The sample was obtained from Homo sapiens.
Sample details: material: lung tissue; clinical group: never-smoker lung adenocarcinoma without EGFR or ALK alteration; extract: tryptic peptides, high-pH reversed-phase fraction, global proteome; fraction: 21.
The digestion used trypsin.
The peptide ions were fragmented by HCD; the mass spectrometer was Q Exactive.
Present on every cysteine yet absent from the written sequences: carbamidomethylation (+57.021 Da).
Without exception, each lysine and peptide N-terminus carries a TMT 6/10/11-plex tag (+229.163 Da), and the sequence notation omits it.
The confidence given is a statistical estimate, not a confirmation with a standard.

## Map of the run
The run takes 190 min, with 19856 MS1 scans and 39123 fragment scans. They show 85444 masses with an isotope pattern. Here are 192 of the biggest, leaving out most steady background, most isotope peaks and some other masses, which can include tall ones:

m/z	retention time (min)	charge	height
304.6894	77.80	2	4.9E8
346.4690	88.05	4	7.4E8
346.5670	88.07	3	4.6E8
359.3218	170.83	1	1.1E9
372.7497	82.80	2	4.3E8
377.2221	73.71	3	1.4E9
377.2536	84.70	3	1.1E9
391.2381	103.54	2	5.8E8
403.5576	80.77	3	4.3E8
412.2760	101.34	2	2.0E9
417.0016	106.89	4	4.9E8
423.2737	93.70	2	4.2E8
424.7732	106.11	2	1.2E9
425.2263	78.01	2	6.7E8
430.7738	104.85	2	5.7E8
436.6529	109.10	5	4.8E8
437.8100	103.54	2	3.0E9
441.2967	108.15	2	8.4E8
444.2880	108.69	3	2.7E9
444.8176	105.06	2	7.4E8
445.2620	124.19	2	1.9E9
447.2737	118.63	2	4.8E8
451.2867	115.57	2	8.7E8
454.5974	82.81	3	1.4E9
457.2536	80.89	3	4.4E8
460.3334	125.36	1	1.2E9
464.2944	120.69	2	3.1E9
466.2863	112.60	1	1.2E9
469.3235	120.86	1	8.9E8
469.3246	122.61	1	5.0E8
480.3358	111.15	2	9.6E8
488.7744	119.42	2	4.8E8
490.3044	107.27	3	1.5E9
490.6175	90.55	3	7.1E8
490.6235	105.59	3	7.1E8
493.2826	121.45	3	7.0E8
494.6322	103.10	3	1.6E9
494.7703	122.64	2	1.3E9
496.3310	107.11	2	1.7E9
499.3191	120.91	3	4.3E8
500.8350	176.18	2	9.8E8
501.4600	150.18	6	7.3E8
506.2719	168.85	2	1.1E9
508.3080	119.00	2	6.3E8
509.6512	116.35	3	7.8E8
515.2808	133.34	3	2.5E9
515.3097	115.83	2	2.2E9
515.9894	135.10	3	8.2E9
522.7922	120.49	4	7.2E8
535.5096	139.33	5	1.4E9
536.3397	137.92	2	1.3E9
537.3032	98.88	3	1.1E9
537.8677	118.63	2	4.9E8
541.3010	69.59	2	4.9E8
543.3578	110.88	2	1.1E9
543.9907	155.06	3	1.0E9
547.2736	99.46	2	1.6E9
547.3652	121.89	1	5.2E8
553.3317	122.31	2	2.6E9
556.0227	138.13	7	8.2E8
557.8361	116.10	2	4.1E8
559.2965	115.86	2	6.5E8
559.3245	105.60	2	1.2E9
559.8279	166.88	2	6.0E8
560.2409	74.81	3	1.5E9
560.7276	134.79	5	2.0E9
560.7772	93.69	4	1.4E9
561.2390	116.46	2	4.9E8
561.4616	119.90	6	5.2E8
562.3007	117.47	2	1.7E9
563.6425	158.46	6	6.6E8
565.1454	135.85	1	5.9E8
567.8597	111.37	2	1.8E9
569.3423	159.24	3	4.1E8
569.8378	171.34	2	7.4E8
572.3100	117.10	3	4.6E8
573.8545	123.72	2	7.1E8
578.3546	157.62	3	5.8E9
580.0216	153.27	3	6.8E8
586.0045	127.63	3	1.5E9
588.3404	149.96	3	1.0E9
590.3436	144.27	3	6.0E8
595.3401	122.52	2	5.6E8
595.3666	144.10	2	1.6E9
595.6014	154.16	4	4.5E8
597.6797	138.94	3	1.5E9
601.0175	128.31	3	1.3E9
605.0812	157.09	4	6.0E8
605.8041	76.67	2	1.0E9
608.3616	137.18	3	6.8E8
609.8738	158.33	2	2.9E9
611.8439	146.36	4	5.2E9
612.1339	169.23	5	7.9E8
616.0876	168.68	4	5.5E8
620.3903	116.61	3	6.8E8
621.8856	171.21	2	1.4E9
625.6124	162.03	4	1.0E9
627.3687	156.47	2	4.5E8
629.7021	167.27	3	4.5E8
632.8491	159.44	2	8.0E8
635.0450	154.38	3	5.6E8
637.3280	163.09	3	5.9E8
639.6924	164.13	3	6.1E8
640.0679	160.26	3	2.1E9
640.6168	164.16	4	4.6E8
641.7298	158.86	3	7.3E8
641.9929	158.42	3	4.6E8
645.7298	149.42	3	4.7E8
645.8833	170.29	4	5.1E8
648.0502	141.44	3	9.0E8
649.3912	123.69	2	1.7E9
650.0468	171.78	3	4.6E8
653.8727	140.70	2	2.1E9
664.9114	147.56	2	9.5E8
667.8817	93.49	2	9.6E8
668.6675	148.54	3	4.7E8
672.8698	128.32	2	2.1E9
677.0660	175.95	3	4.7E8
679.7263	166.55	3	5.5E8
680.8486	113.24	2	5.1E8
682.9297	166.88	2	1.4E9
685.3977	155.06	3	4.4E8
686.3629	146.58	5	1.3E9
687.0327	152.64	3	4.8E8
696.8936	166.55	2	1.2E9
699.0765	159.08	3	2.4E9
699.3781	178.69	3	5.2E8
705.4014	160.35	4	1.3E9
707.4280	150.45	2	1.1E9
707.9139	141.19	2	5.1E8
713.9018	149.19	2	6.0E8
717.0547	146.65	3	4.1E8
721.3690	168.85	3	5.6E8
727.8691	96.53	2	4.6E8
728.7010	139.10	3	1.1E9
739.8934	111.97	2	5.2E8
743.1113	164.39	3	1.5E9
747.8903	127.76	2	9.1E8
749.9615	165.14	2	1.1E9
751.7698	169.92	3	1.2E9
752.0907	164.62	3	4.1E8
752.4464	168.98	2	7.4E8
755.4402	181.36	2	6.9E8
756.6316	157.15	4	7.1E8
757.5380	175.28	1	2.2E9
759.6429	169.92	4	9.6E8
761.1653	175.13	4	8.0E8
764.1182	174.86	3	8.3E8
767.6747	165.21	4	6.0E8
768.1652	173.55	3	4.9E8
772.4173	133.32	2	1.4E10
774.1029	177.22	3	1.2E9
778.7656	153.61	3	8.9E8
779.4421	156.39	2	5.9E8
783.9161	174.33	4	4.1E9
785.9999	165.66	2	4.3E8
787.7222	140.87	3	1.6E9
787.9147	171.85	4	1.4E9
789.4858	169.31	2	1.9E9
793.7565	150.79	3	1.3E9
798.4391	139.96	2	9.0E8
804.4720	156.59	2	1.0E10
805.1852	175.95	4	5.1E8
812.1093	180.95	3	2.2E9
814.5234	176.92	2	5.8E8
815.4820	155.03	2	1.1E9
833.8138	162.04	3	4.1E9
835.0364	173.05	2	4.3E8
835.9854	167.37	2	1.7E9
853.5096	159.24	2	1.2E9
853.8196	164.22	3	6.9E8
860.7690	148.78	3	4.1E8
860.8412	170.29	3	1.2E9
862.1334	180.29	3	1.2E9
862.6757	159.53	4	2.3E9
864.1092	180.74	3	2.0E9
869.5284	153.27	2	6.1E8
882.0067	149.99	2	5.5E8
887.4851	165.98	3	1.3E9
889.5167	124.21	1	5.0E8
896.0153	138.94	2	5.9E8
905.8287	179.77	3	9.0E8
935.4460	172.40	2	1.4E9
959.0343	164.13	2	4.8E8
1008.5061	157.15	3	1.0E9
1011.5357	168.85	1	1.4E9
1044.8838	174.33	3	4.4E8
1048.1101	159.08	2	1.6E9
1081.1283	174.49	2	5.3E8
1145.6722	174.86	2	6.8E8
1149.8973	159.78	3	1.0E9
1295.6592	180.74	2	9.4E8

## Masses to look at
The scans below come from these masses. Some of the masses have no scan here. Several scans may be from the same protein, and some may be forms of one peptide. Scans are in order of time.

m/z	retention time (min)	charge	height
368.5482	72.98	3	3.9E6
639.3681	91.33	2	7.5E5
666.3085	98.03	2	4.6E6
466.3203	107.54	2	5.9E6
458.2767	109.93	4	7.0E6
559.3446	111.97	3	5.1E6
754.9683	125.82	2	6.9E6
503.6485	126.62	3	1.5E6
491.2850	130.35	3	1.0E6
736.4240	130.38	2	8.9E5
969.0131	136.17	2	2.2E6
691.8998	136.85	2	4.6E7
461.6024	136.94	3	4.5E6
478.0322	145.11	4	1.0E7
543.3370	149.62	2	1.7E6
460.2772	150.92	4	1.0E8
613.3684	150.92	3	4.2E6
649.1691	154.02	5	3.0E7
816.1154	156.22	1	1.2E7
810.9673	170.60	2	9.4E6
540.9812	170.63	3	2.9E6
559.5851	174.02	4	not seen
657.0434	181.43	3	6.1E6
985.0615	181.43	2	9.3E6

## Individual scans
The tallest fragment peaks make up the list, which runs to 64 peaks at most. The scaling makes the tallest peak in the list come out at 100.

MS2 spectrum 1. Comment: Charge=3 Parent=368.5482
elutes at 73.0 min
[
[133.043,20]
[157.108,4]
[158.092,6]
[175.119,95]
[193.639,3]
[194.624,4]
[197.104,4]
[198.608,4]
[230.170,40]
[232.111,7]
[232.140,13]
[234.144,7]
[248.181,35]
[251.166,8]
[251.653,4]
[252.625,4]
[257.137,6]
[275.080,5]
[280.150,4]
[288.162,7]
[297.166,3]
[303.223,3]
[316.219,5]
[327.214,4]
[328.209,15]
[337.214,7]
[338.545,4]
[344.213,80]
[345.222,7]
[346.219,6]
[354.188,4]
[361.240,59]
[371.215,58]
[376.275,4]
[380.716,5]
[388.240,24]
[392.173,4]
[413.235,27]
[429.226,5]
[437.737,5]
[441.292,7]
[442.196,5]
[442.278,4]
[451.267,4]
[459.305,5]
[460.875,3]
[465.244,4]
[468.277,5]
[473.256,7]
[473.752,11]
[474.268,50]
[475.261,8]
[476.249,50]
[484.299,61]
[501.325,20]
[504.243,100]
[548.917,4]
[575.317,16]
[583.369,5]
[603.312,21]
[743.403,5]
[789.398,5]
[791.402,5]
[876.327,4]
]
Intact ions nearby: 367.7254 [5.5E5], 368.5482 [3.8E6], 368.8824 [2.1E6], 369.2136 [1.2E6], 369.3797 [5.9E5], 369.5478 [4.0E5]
Annotation:
133.04,immonium C(cam)
157.11,y1-H2O
158.09,y1-NH3
175.12,y1
194.62,y3²⁺
230.17,tag ion
251.17,y4²⁺
316.22,a1
327.21,int(IGR)
344.21,b1
371.22,y3-NH3
380.72,y6²⁺
388.24,y3
476.25,a2
484.30,y4-NH3
501.33,y4
504.24,b2
575.32,a3
583.37,y5-NH3
603.31,b3
743.40,y6-NH3
ID: NCVIGRR
Est. probability: 0.95

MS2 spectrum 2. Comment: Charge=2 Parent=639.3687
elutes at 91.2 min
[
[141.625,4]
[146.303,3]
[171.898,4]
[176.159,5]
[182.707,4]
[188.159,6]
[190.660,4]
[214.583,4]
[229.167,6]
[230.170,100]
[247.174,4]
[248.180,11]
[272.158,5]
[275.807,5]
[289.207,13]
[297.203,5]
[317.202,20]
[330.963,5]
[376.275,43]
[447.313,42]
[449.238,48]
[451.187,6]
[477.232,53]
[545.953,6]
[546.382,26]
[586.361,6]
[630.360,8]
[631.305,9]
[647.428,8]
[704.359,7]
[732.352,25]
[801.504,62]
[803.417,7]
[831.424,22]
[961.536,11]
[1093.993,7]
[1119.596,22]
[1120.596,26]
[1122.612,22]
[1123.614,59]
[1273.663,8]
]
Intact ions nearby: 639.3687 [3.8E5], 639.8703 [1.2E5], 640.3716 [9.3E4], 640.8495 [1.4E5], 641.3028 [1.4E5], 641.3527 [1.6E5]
Annotation:
230.17,tag ion
272.16,int(TVA)
289.21,a1
317.20,b1
376.28,y1
447.31,y2
449.24,a2
477.23,b2
546.38,y3
630.36,prec-H2O²⁺
631.31,b4
647.43,y4
704.36,a5
732.35,b5
801.50,y6
831.42,b6
961.54,y7
ID: SCPGTVAK
Est. probability: 0.99

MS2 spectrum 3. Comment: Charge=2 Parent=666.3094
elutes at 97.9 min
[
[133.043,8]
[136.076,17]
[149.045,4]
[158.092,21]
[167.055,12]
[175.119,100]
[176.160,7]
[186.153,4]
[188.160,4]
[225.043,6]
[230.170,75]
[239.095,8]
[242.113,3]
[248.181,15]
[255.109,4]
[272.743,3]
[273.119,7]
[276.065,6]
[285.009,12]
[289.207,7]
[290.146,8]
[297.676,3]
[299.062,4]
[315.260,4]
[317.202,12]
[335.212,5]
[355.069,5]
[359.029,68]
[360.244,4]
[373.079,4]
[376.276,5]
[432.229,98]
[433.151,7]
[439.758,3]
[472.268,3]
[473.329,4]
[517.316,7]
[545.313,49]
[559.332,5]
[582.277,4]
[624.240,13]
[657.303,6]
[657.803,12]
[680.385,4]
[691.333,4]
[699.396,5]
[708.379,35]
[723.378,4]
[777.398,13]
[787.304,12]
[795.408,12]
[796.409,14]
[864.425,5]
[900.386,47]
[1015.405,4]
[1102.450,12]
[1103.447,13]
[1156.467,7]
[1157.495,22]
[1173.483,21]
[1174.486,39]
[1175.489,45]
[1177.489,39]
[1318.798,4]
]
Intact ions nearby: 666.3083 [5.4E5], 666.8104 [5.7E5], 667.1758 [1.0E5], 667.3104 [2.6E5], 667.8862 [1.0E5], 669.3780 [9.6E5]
Annotation:
133.04,immonium C(cam)
136.08,immonium Y
158.09,y1-NH3
175.12,y1
230.17,tag ion
273.12,y2-NH3
276.07,int(CD)
289.21,a1
290.15,y2
317.20,b1
432.23,b2
433.15,y3-NH3
517.32,a3
545.31,b3
624.24,y5
657.30,prec-H2O²⁺
680.39,a4
708.38,b4
777.40,b5-H2O
787.30,y6
795.41,b5
864.43,b6-H2O
900.39,y7
1015.41,y8
1157.50,b8
ID: SDLYSSCDR
Est. probability: 0.99

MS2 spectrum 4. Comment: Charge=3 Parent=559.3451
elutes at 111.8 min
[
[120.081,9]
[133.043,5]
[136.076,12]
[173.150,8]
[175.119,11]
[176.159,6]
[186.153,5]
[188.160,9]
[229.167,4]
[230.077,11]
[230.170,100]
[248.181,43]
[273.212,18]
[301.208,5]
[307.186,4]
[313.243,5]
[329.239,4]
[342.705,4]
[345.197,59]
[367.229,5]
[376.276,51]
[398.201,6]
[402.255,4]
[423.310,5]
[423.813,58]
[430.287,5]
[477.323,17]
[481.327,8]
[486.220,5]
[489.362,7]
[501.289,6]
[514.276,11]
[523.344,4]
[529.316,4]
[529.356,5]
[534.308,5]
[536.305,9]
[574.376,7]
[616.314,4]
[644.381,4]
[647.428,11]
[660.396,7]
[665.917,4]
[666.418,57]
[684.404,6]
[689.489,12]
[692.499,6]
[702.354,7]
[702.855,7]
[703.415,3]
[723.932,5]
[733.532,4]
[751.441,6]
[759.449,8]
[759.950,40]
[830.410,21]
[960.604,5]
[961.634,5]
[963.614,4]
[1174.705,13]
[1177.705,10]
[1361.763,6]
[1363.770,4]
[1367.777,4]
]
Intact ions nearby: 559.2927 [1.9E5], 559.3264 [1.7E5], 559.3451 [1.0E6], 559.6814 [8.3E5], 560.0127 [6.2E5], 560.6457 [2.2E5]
Annotation:
230.17,tag ion
345.20,b1
376.28,y1
423.81,y3²⁺
481.33,y4²⁺
486.22,int(PSSVD)
501.29,a3
574.38,y6²⁺
616.31,b4
666.42,y8²⁺
733.53,y2
830.41,b6
ID: DPSSVDIKK
Est. probability: 0.99

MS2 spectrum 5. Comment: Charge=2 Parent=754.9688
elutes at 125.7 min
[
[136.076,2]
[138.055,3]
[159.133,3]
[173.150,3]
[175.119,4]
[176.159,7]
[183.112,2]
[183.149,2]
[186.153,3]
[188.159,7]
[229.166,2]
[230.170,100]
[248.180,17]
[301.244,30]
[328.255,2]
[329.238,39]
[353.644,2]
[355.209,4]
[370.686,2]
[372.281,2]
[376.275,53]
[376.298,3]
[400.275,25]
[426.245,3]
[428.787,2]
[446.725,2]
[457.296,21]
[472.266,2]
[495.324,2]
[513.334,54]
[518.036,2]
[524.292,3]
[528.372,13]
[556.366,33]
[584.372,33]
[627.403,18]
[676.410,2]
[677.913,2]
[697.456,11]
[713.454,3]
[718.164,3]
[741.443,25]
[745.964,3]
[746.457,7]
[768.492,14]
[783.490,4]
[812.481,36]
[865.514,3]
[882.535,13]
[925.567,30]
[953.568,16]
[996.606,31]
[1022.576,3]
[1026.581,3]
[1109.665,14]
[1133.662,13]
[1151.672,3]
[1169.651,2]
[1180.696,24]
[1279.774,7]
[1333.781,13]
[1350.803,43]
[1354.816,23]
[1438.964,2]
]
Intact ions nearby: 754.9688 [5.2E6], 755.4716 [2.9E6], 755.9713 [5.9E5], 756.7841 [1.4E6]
Annotation:
230.17,tag ion
301.24,a1
329.24,b1
372.28,a2
376.28,y1
400.28,b2
457.30,b3
495.32,y2-H2O
513.33,y2
528.37,a4
556.37,b4
584.37,y3
627.40,b5
697.46,y4
713.45,a6
741.44,b6
745.96,prec-H2O²⁺
746.46,prec-NH3²⁺
768.49,y5
812.48,b7
865.51,y6-NH3
882.54,y6
925.57,b8
953.57,y7
996.61,b9
1109.67,y9
1133.66,b10
1180.70,y10
ID: VAGVANALAHK
Est. probability: 0.99

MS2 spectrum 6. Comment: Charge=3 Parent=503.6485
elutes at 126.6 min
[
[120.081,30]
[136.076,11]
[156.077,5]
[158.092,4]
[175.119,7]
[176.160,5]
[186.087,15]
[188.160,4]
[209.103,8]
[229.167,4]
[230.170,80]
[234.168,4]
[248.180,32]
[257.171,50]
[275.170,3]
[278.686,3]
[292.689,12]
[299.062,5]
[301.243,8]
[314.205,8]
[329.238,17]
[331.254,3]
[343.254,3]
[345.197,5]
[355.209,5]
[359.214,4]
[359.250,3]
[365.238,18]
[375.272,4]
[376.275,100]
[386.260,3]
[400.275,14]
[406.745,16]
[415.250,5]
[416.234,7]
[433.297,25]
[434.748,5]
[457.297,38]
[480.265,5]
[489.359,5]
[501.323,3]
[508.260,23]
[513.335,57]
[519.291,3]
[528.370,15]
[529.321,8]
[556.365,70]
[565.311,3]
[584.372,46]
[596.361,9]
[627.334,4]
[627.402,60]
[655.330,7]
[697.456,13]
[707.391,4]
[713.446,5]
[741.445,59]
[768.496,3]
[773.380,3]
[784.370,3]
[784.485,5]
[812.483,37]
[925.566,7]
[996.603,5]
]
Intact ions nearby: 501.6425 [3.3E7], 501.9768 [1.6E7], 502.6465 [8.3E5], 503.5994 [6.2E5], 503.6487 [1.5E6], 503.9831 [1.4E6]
Same neutral mass as scan 5, at another charge. The peaks in common include that scan's b7, b8, b9, y1, y2, y3, y4 and y5.
Annotation:
158.09,int(AN-CO)
186.09,int(AN)
209.10,int(AH)
230.17,tag ion
257.17,y2²⁺
292.69,y3²⁺
301.24,a1
329.24,b1
359.25,y1-NH3
376.28,y1
400.28,b2
457.30,b3
513.34,y2
528.37,a4
556.37,b4
584.37,y3
627.40,b5
697.46,y4
713.45,a6
741.45,b6
768.50,y5
784.49,a7
812.48,b7
925.57,b8
996.60,b9
ID: VAGVANALAHK
Est. probability: 0.99

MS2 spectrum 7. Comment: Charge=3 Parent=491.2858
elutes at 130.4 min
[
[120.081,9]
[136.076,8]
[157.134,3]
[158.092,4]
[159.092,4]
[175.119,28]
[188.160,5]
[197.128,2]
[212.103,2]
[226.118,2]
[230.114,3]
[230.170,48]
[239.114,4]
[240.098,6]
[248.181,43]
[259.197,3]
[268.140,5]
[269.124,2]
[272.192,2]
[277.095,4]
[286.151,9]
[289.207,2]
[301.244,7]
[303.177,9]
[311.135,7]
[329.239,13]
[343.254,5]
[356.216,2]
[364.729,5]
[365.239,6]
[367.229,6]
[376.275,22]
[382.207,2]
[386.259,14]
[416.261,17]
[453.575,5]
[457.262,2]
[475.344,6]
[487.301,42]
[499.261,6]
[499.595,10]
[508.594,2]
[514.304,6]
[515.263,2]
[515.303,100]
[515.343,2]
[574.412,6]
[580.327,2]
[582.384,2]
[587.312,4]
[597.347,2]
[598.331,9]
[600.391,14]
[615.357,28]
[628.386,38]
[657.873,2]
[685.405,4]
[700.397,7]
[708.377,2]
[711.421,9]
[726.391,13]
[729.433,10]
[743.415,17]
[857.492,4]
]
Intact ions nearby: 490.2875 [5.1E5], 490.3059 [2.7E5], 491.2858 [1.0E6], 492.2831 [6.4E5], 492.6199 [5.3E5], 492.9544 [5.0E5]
Annotation:
158.09,y1-NH3
175.12,y1
212.10,int(TQ-H2O)
230.11,int(TQ)
230.17,tag ion
286.15,y2-NH3
301.24,a1
303.18,y2
329.24,b1
386.26,b2
416.26,y3
487.30,y4
515.30,b3
598.33,y5-NH3
600.39,a4
615.36,y5
628.39,b4
711.42,b5-H2O
726.39,y6-NH3
729.43,b5
743.42,y6
857.49,b6
ID: VGELTQQALQR
Est. probability: 0.99

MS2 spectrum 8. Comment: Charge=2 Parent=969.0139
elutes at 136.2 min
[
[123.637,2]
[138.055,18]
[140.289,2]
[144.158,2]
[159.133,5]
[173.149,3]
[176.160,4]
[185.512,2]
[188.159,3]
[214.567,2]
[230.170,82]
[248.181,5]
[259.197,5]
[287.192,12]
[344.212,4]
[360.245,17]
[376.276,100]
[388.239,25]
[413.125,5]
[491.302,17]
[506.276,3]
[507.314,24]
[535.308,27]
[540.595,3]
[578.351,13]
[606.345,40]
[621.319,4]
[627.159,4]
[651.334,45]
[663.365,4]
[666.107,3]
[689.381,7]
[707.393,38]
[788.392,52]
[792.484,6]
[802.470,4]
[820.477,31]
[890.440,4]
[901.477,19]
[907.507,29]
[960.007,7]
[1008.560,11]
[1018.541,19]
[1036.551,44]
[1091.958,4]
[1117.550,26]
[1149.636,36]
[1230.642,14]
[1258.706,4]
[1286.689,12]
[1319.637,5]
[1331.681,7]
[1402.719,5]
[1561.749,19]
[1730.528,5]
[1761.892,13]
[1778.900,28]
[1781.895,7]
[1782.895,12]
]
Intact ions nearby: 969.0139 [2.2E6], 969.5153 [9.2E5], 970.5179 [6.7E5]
Annotation:
230.17,tag ion
259.20,a1
287.19,b1
360.25,a2
376.28,y1
388.24,b2
413.13,int(HCD)
491.30,y2
507.31,a3
535.31,b3
578.35,a4
606.35,b4
651.33,y3
689.38,b5-H2O
707.39,b5
788.39,y4
792.48,a6
802.47,b6-H2O
820.48,b6
901.48,y5
907.51,b7
960.01,prec-H2O²⁺
1008.56,a8
1018.54,b8-H2O
1036.55,b8
1117.55,y7
1149.64,b9
1230.64,y8
1258.71,a10
1286.69,b10
1331.68,y9
1402.72,y10
1561.75,b12
ID: GTFATLSELHCDK
Est. probability: 0.99

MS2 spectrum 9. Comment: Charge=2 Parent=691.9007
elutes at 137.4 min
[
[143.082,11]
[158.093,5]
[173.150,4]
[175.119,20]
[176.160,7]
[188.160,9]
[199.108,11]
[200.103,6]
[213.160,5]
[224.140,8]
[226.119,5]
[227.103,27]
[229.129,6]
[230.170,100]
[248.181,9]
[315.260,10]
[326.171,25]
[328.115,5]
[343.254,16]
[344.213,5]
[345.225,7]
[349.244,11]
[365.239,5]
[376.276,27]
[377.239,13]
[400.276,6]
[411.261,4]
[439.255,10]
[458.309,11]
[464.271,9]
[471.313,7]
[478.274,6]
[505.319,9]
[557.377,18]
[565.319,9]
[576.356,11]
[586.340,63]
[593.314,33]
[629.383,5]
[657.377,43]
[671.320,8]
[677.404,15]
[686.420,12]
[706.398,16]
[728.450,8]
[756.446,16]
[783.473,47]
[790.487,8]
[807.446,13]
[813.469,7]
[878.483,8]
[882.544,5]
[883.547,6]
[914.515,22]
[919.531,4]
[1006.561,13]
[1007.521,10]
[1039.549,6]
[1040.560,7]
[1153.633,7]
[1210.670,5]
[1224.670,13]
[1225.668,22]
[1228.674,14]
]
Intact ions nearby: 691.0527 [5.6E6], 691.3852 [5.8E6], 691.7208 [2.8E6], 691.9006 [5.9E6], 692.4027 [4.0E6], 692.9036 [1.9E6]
Annotation:
230.17,tag ion
349.24,a1
376.28,y1
377.24,b1
464.27,b2
505.32,y2
565.32,a3
576.36,y3
593.31,b3
677.40,y4
706.40,b4
790.49,y5
807.45,b5
878.48,b6
919.53,y6
1006.56,y7
1007.52,b7
ID: FSELTAEK
Est. probability: 0.99

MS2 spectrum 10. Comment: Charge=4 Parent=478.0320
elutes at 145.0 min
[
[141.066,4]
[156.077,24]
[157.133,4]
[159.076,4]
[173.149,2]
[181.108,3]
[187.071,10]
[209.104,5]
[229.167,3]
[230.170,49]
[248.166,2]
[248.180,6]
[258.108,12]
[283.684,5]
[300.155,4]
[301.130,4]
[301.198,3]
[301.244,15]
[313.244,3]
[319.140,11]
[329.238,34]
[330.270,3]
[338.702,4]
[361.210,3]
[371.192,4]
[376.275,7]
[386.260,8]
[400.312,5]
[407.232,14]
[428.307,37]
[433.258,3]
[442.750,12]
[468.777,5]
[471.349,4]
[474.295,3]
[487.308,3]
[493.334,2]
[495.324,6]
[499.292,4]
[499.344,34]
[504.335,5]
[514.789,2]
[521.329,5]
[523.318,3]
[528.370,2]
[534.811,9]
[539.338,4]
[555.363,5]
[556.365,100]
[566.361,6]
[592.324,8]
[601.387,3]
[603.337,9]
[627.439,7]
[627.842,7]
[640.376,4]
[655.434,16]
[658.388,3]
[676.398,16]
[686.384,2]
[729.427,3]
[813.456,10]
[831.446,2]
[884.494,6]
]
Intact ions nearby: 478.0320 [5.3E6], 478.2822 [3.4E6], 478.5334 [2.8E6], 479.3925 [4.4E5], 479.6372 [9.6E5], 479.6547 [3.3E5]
Annotation:
156.08,y1
159.08,int(AN[+0.9840]-CO)
181.11,int(AH-CO)
187.07,int(AN[+0.9840])
209.10,int(AH)
230.17,tag ion
258.11,int(AN[+0.9840]A)
300.16,int(N[+0.9840]AL)
301.13,y2-H2O
301.24,a1
319.14,y2
329.24,b1
338.70,y3²⁺
371.19,int(AN[+0.9840]AL)
400.31,a2
407.23,y4²⁺
428.31,b2
442.75,y5²⁺
471.35,a3
493.33,int(KY-CO)
495.32,int(HK)
499.29,y6²⁺
499.34,b3
521.33,int(KY)
528.37,a4
534.81,y7²⁺
556.37,b4
566.36,int(AHK)
592.32,y8²⁺
627.44,a5
627.84,y9²⁺
655.43,b5
658.39,y3-H2O
676.40,y3
729.43,int(AHKY)
813.46,y4
884.49,y5
ID: VVAGVAN[+0.9840]ALAHKYH
Est. probability: 0.99

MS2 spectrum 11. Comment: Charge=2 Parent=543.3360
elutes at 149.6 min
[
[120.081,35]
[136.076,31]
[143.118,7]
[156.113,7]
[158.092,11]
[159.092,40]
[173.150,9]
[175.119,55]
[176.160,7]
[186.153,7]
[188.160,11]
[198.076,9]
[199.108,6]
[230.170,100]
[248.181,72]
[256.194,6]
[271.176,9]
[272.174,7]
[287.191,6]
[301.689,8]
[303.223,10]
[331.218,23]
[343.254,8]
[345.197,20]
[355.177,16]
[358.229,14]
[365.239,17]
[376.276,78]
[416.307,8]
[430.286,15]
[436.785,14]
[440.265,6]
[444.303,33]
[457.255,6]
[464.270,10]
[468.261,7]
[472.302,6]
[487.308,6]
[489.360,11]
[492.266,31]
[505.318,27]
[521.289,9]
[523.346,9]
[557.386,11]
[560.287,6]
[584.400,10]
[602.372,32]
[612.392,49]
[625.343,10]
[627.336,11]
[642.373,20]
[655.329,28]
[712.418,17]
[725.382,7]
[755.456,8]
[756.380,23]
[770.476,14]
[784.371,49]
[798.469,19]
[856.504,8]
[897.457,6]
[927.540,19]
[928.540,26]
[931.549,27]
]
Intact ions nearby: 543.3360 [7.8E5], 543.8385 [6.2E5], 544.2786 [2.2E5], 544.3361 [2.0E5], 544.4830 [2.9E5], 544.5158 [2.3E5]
Annotation:
158.09,y1-NH3
159.09,immonium W
175.12,y1
230.17,tag ion
271.18,y2-NH3
303.22,a1
331.22,b1
355.18,int(PAW)
416.31,a2
444.30,b2
457.26,y3-NH3
468.26,int(LPAW)
523.35,b3-H2O
584.40,a4
612.39,b4
625.34,y5-NH3
642.37,y5
755.46,y6
770.48,a5
798.47,b5
ID: TLPAWIR
Est. probability: 0.95

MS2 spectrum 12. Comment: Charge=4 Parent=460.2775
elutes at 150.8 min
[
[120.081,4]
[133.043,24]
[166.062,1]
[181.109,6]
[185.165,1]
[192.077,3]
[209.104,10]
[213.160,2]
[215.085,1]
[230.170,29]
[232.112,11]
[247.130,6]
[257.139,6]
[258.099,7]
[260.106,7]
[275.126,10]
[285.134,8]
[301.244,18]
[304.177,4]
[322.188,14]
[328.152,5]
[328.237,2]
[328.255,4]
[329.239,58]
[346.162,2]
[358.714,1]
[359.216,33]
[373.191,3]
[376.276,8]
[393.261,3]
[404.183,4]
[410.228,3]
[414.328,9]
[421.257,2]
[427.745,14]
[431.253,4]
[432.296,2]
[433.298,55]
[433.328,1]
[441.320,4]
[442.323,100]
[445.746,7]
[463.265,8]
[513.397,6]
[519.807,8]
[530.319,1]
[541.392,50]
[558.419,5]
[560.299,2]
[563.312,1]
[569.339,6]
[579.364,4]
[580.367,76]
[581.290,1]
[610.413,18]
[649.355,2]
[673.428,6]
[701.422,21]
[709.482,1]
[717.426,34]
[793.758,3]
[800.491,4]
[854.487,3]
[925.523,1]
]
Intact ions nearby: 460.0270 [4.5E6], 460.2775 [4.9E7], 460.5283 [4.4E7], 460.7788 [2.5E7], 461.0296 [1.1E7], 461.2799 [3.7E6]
Annotation:
120.08,immonium F
133.04,immonium C(cam)
181.11,int(AH-CO)
185.17,int(LV-CO)
209.10,int(AH)
213.16,int(LV)
230.17,tag ion
232.11,int(VC-CO)
247.13,int(HH-CO)
257.14,int(HF-CO)
260.11,int(VC)
275.13,int(HH)
285.13,int(HF)
301.24,a1
322.19,int(LAH)
329.24,b1
346.16,int(AHH)
359.22,y4²⁺
373.19,int(LVC)
376.28,y1
414.33,a2
421.26,int(VLAH)
427.75,y5²⁺
433.30,y2
442.32,b2
463.27,y6²⁺
513.40,a3
519.81,y7²⁺
541.39,b3
569.34,y8²⁺
580.37,y3
649.36,y9²⁺
673.43,a4
701.42,b4
717.43,y4
800.49,b5
854.49,y5
925.52,y6
ID: VLVCVLAHHFGK
Est. probability: 0.99

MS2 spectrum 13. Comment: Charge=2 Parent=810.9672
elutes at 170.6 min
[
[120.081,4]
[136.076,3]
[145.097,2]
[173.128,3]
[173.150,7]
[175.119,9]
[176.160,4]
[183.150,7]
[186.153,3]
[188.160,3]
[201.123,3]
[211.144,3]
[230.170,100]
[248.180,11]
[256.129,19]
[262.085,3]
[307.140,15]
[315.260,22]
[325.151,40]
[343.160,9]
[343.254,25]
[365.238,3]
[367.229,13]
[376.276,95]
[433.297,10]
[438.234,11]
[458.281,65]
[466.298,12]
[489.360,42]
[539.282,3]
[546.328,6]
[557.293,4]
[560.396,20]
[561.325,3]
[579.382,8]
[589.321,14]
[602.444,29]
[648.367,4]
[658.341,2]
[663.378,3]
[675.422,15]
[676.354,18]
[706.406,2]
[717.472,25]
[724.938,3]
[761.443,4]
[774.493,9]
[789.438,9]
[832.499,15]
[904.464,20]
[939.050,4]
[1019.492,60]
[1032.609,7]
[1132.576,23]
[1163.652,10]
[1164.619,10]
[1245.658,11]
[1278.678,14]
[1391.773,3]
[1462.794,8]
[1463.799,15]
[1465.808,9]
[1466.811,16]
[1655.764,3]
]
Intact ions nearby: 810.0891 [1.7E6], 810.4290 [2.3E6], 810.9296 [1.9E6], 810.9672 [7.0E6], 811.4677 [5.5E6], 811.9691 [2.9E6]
Annotation:
173.13,int(SL-CO)
201.12,int(SL)
230.17,tag ion
315.26,a1
343.25,b1
376.28,y1
458.28,b2
489.36,y2
561.33,a3
589.32,b3
602.44,y3
658.34,b4-H2O
676.35,b4
717.47,y4
761.44,a5
789.44,b5
832.50,y5
904.46,b6
1019.49,b7
1032.61,y7
1132.58,b8
1163.65,y8
1245.66,b9
1278.68,y9
ID: IDMSLDDIIK
Est. probability: 0.99

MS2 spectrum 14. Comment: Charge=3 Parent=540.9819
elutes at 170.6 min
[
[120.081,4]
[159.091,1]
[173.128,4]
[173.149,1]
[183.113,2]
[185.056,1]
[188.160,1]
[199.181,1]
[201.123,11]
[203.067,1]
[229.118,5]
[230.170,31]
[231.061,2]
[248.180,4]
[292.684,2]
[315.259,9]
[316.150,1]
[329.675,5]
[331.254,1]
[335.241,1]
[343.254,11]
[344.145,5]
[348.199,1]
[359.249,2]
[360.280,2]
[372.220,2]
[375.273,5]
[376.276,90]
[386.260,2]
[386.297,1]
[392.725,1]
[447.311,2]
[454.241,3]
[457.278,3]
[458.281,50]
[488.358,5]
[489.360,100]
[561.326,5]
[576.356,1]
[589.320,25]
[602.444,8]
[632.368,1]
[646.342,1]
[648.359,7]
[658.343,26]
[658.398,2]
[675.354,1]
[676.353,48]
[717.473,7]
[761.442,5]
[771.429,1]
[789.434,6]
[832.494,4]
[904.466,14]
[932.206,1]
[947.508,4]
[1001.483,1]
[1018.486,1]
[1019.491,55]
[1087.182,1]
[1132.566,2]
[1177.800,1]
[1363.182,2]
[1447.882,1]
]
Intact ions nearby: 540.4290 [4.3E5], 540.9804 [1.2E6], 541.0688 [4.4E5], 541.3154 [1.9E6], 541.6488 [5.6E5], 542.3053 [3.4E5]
The same neutral mass as scan 13, at another charge and at about the same time. Shared peaks include scan 13's b6, b7, b8, y1, y2, y3, y4 and y5.
Annotation:
173.13,int(SL-CO)
183.11,int(SL-H2O)
201.12,int(SL)
203.07,int(DD-CO)
229.12,int(LD)
230.17,tag ion
231.06,int(DD)
315.26,a1
316.15,int(SLD)
343.25,b1
344.15,int(LDD)
359.25,y1-NH3
376.28,y1
458.28,b2
489.36,y2
561.33,a3
589.32,b3
602.44,y3
648.36,a4
658.34,b4-H2O
676.35,b4
717.47,y4
761.44,a5
771.43,b5-H2O
789.43,b5
832.49,y5
904.47,b6
1001.48,b7-H2O
1019.49,b7
1132.57,b8
ID: IDMSLDDIIK
Est. probability: 0.99

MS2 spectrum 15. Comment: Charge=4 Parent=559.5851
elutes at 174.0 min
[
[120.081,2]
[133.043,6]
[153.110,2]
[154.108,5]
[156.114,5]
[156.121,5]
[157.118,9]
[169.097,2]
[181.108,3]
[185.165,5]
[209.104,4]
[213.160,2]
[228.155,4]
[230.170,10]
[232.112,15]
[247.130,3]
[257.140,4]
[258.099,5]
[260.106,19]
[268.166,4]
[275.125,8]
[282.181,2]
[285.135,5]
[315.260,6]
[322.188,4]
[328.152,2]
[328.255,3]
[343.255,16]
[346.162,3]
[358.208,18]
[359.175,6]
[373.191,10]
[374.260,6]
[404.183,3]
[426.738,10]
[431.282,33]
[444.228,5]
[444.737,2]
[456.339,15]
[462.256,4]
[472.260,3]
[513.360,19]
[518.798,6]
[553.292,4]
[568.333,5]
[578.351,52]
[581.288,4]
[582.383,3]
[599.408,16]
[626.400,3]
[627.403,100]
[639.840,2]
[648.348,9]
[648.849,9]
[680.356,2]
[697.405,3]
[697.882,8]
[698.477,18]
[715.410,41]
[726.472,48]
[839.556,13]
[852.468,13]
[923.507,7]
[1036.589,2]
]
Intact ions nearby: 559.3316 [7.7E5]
Annotation:
120.08,immonium F
133.04,immonium C(cam)
230.17,tag ion
315.26,a1
322.19,int(LAH)
343.26,b1
346.16,int(AHH)
359.18,int(VCV)
373.19,int(LVC)
444.23,int(CVLA)
456.34,b2
472.26,int(VLVC)
513.36,b3
599.41,a4
627.40,b4
698.48,a5
726.47,b5
839.56,b6
ID: LLGNVLVCVLAHHFGK
Est. probability: 0.90

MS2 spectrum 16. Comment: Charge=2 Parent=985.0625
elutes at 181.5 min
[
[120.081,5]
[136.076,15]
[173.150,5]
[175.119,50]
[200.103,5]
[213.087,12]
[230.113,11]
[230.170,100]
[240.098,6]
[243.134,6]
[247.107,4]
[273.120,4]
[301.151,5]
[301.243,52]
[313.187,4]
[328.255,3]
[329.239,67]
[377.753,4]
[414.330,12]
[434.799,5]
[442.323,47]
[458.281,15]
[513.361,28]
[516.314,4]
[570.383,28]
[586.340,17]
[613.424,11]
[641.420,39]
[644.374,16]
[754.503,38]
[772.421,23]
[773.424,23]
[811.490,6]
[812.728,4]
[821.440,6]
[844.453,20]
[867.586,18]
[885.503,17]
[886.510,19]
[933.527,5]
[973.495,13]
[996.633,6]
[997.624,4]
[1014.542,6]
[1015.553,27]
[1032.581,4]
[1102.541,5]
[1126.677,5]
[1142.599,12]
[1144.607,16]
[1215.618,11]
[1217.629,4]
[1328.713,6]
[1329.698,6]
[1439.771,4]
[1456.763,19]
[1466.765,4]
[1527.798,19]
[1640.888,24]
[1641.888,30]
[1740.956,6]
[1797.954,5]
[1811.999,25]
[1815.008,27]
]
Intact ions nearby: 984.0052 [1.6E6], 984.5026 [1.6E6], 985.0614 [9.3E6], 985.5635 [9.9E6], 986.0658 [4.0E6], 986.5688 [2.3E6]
Annotation:
175.12,y1
200.10,int(AGA)
230.17,tag ion
243.13,int(LE)
273.12,y2-NH3
301.24,a1
313.19,int(LAGA)
329.24,b1
414.33,a2
442.32,b2
513.36,b3
516.31,y4
570.38,b4
613.42,a5
641.42,b5
644.37,y5
754.50,b6
844.45,y7
867.59,b7
973.50,y8
996.63,b8
1102.54,y9
1215.62,y10
1328.71,y11
1456.76,y13
1527.80,y14
1640.89,y15
1641.89,y15 isotope
ID: VLAGALLEEAEQLLDR
Est. probability: 0.99

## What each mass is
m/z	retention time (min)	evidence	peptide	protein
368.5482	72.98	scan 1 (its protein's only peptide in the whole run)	NCVIGRR	DCTN5 (rests on one peptide)
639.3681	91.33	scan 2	SCPGTVAK	MTPAP
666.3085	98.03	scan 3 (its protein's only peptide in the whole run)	SDLYSSCDR	RBMXL1 (rests on one peptide)
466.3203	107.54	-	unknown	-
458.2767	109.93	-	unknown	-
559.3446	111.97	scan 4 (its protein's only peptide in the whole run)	DPSSVDIKK	PTPN1 (rests on one peptide)
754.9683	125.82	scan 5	VAGVANALAHK	HBB (or a close relative)
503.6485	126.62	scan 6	VAGVANALAHK	HBB (or a close relative)
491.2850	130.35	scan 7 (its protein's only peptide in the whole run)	VGELTQQALQR	PARD3B (rests on one peptide)
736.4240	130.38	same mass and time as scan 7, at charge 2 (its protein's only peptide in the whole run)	VGELTQQALQR	PARD3B (rests on one peptide)
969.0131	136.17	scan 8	GTFATLSELHCDK	HBB (or a close relative)
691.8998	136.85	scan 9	FSELTAEK	CCT5
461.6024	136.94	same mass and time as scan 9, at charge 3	FSELTAEK	CCT5
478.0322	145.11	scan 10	VVAGVAN[+0.9840]ALAHKYH	HBB (or a close relative)
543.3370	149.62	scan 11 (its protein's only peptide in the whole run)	TLPAWIR	PNISR (rests on one peptide)
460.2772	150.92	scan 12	VLVCVLAHHFGK	HBB (or a close relative)
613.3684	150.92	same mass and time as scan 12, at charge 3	VLVCVLAHHFGK	HBB (or a close relative)
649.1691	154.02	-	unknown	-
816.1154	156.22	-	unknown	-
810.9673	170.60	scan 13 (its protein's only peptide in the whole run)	IDMSLDDIIK	FYTTD1 (rests on one peptide)
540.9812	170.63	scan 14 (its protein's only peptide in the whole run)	IDMSLDDIIK	FYTTD1 (rests on one peptide)
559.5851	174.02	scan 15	LLGNVLVCVLAHHFGK	HBB (or a close relative)
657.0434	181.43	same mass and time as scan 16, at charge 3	VLAGALLEEAEQLLDR	CCT5
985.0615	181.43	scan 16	VLAGALLEEAEQLLDR	CCT5

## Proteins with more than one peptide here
- Scans 5, 6, 8, 10, 12 and 15: 5 peptides of Hemoglobin subunit beta (HBB, P68871). These scans cover residues 84-96, 106-121 and 134-147 of its 147 residues. 2 of the peptides could also come from a close relative.
- Scans 9 and 16: 2 peptides of T-complex protein 1 subunit epsilon (CCT5, P48643). These scans cover residues 111-126 and 345-352 of its 541 residues.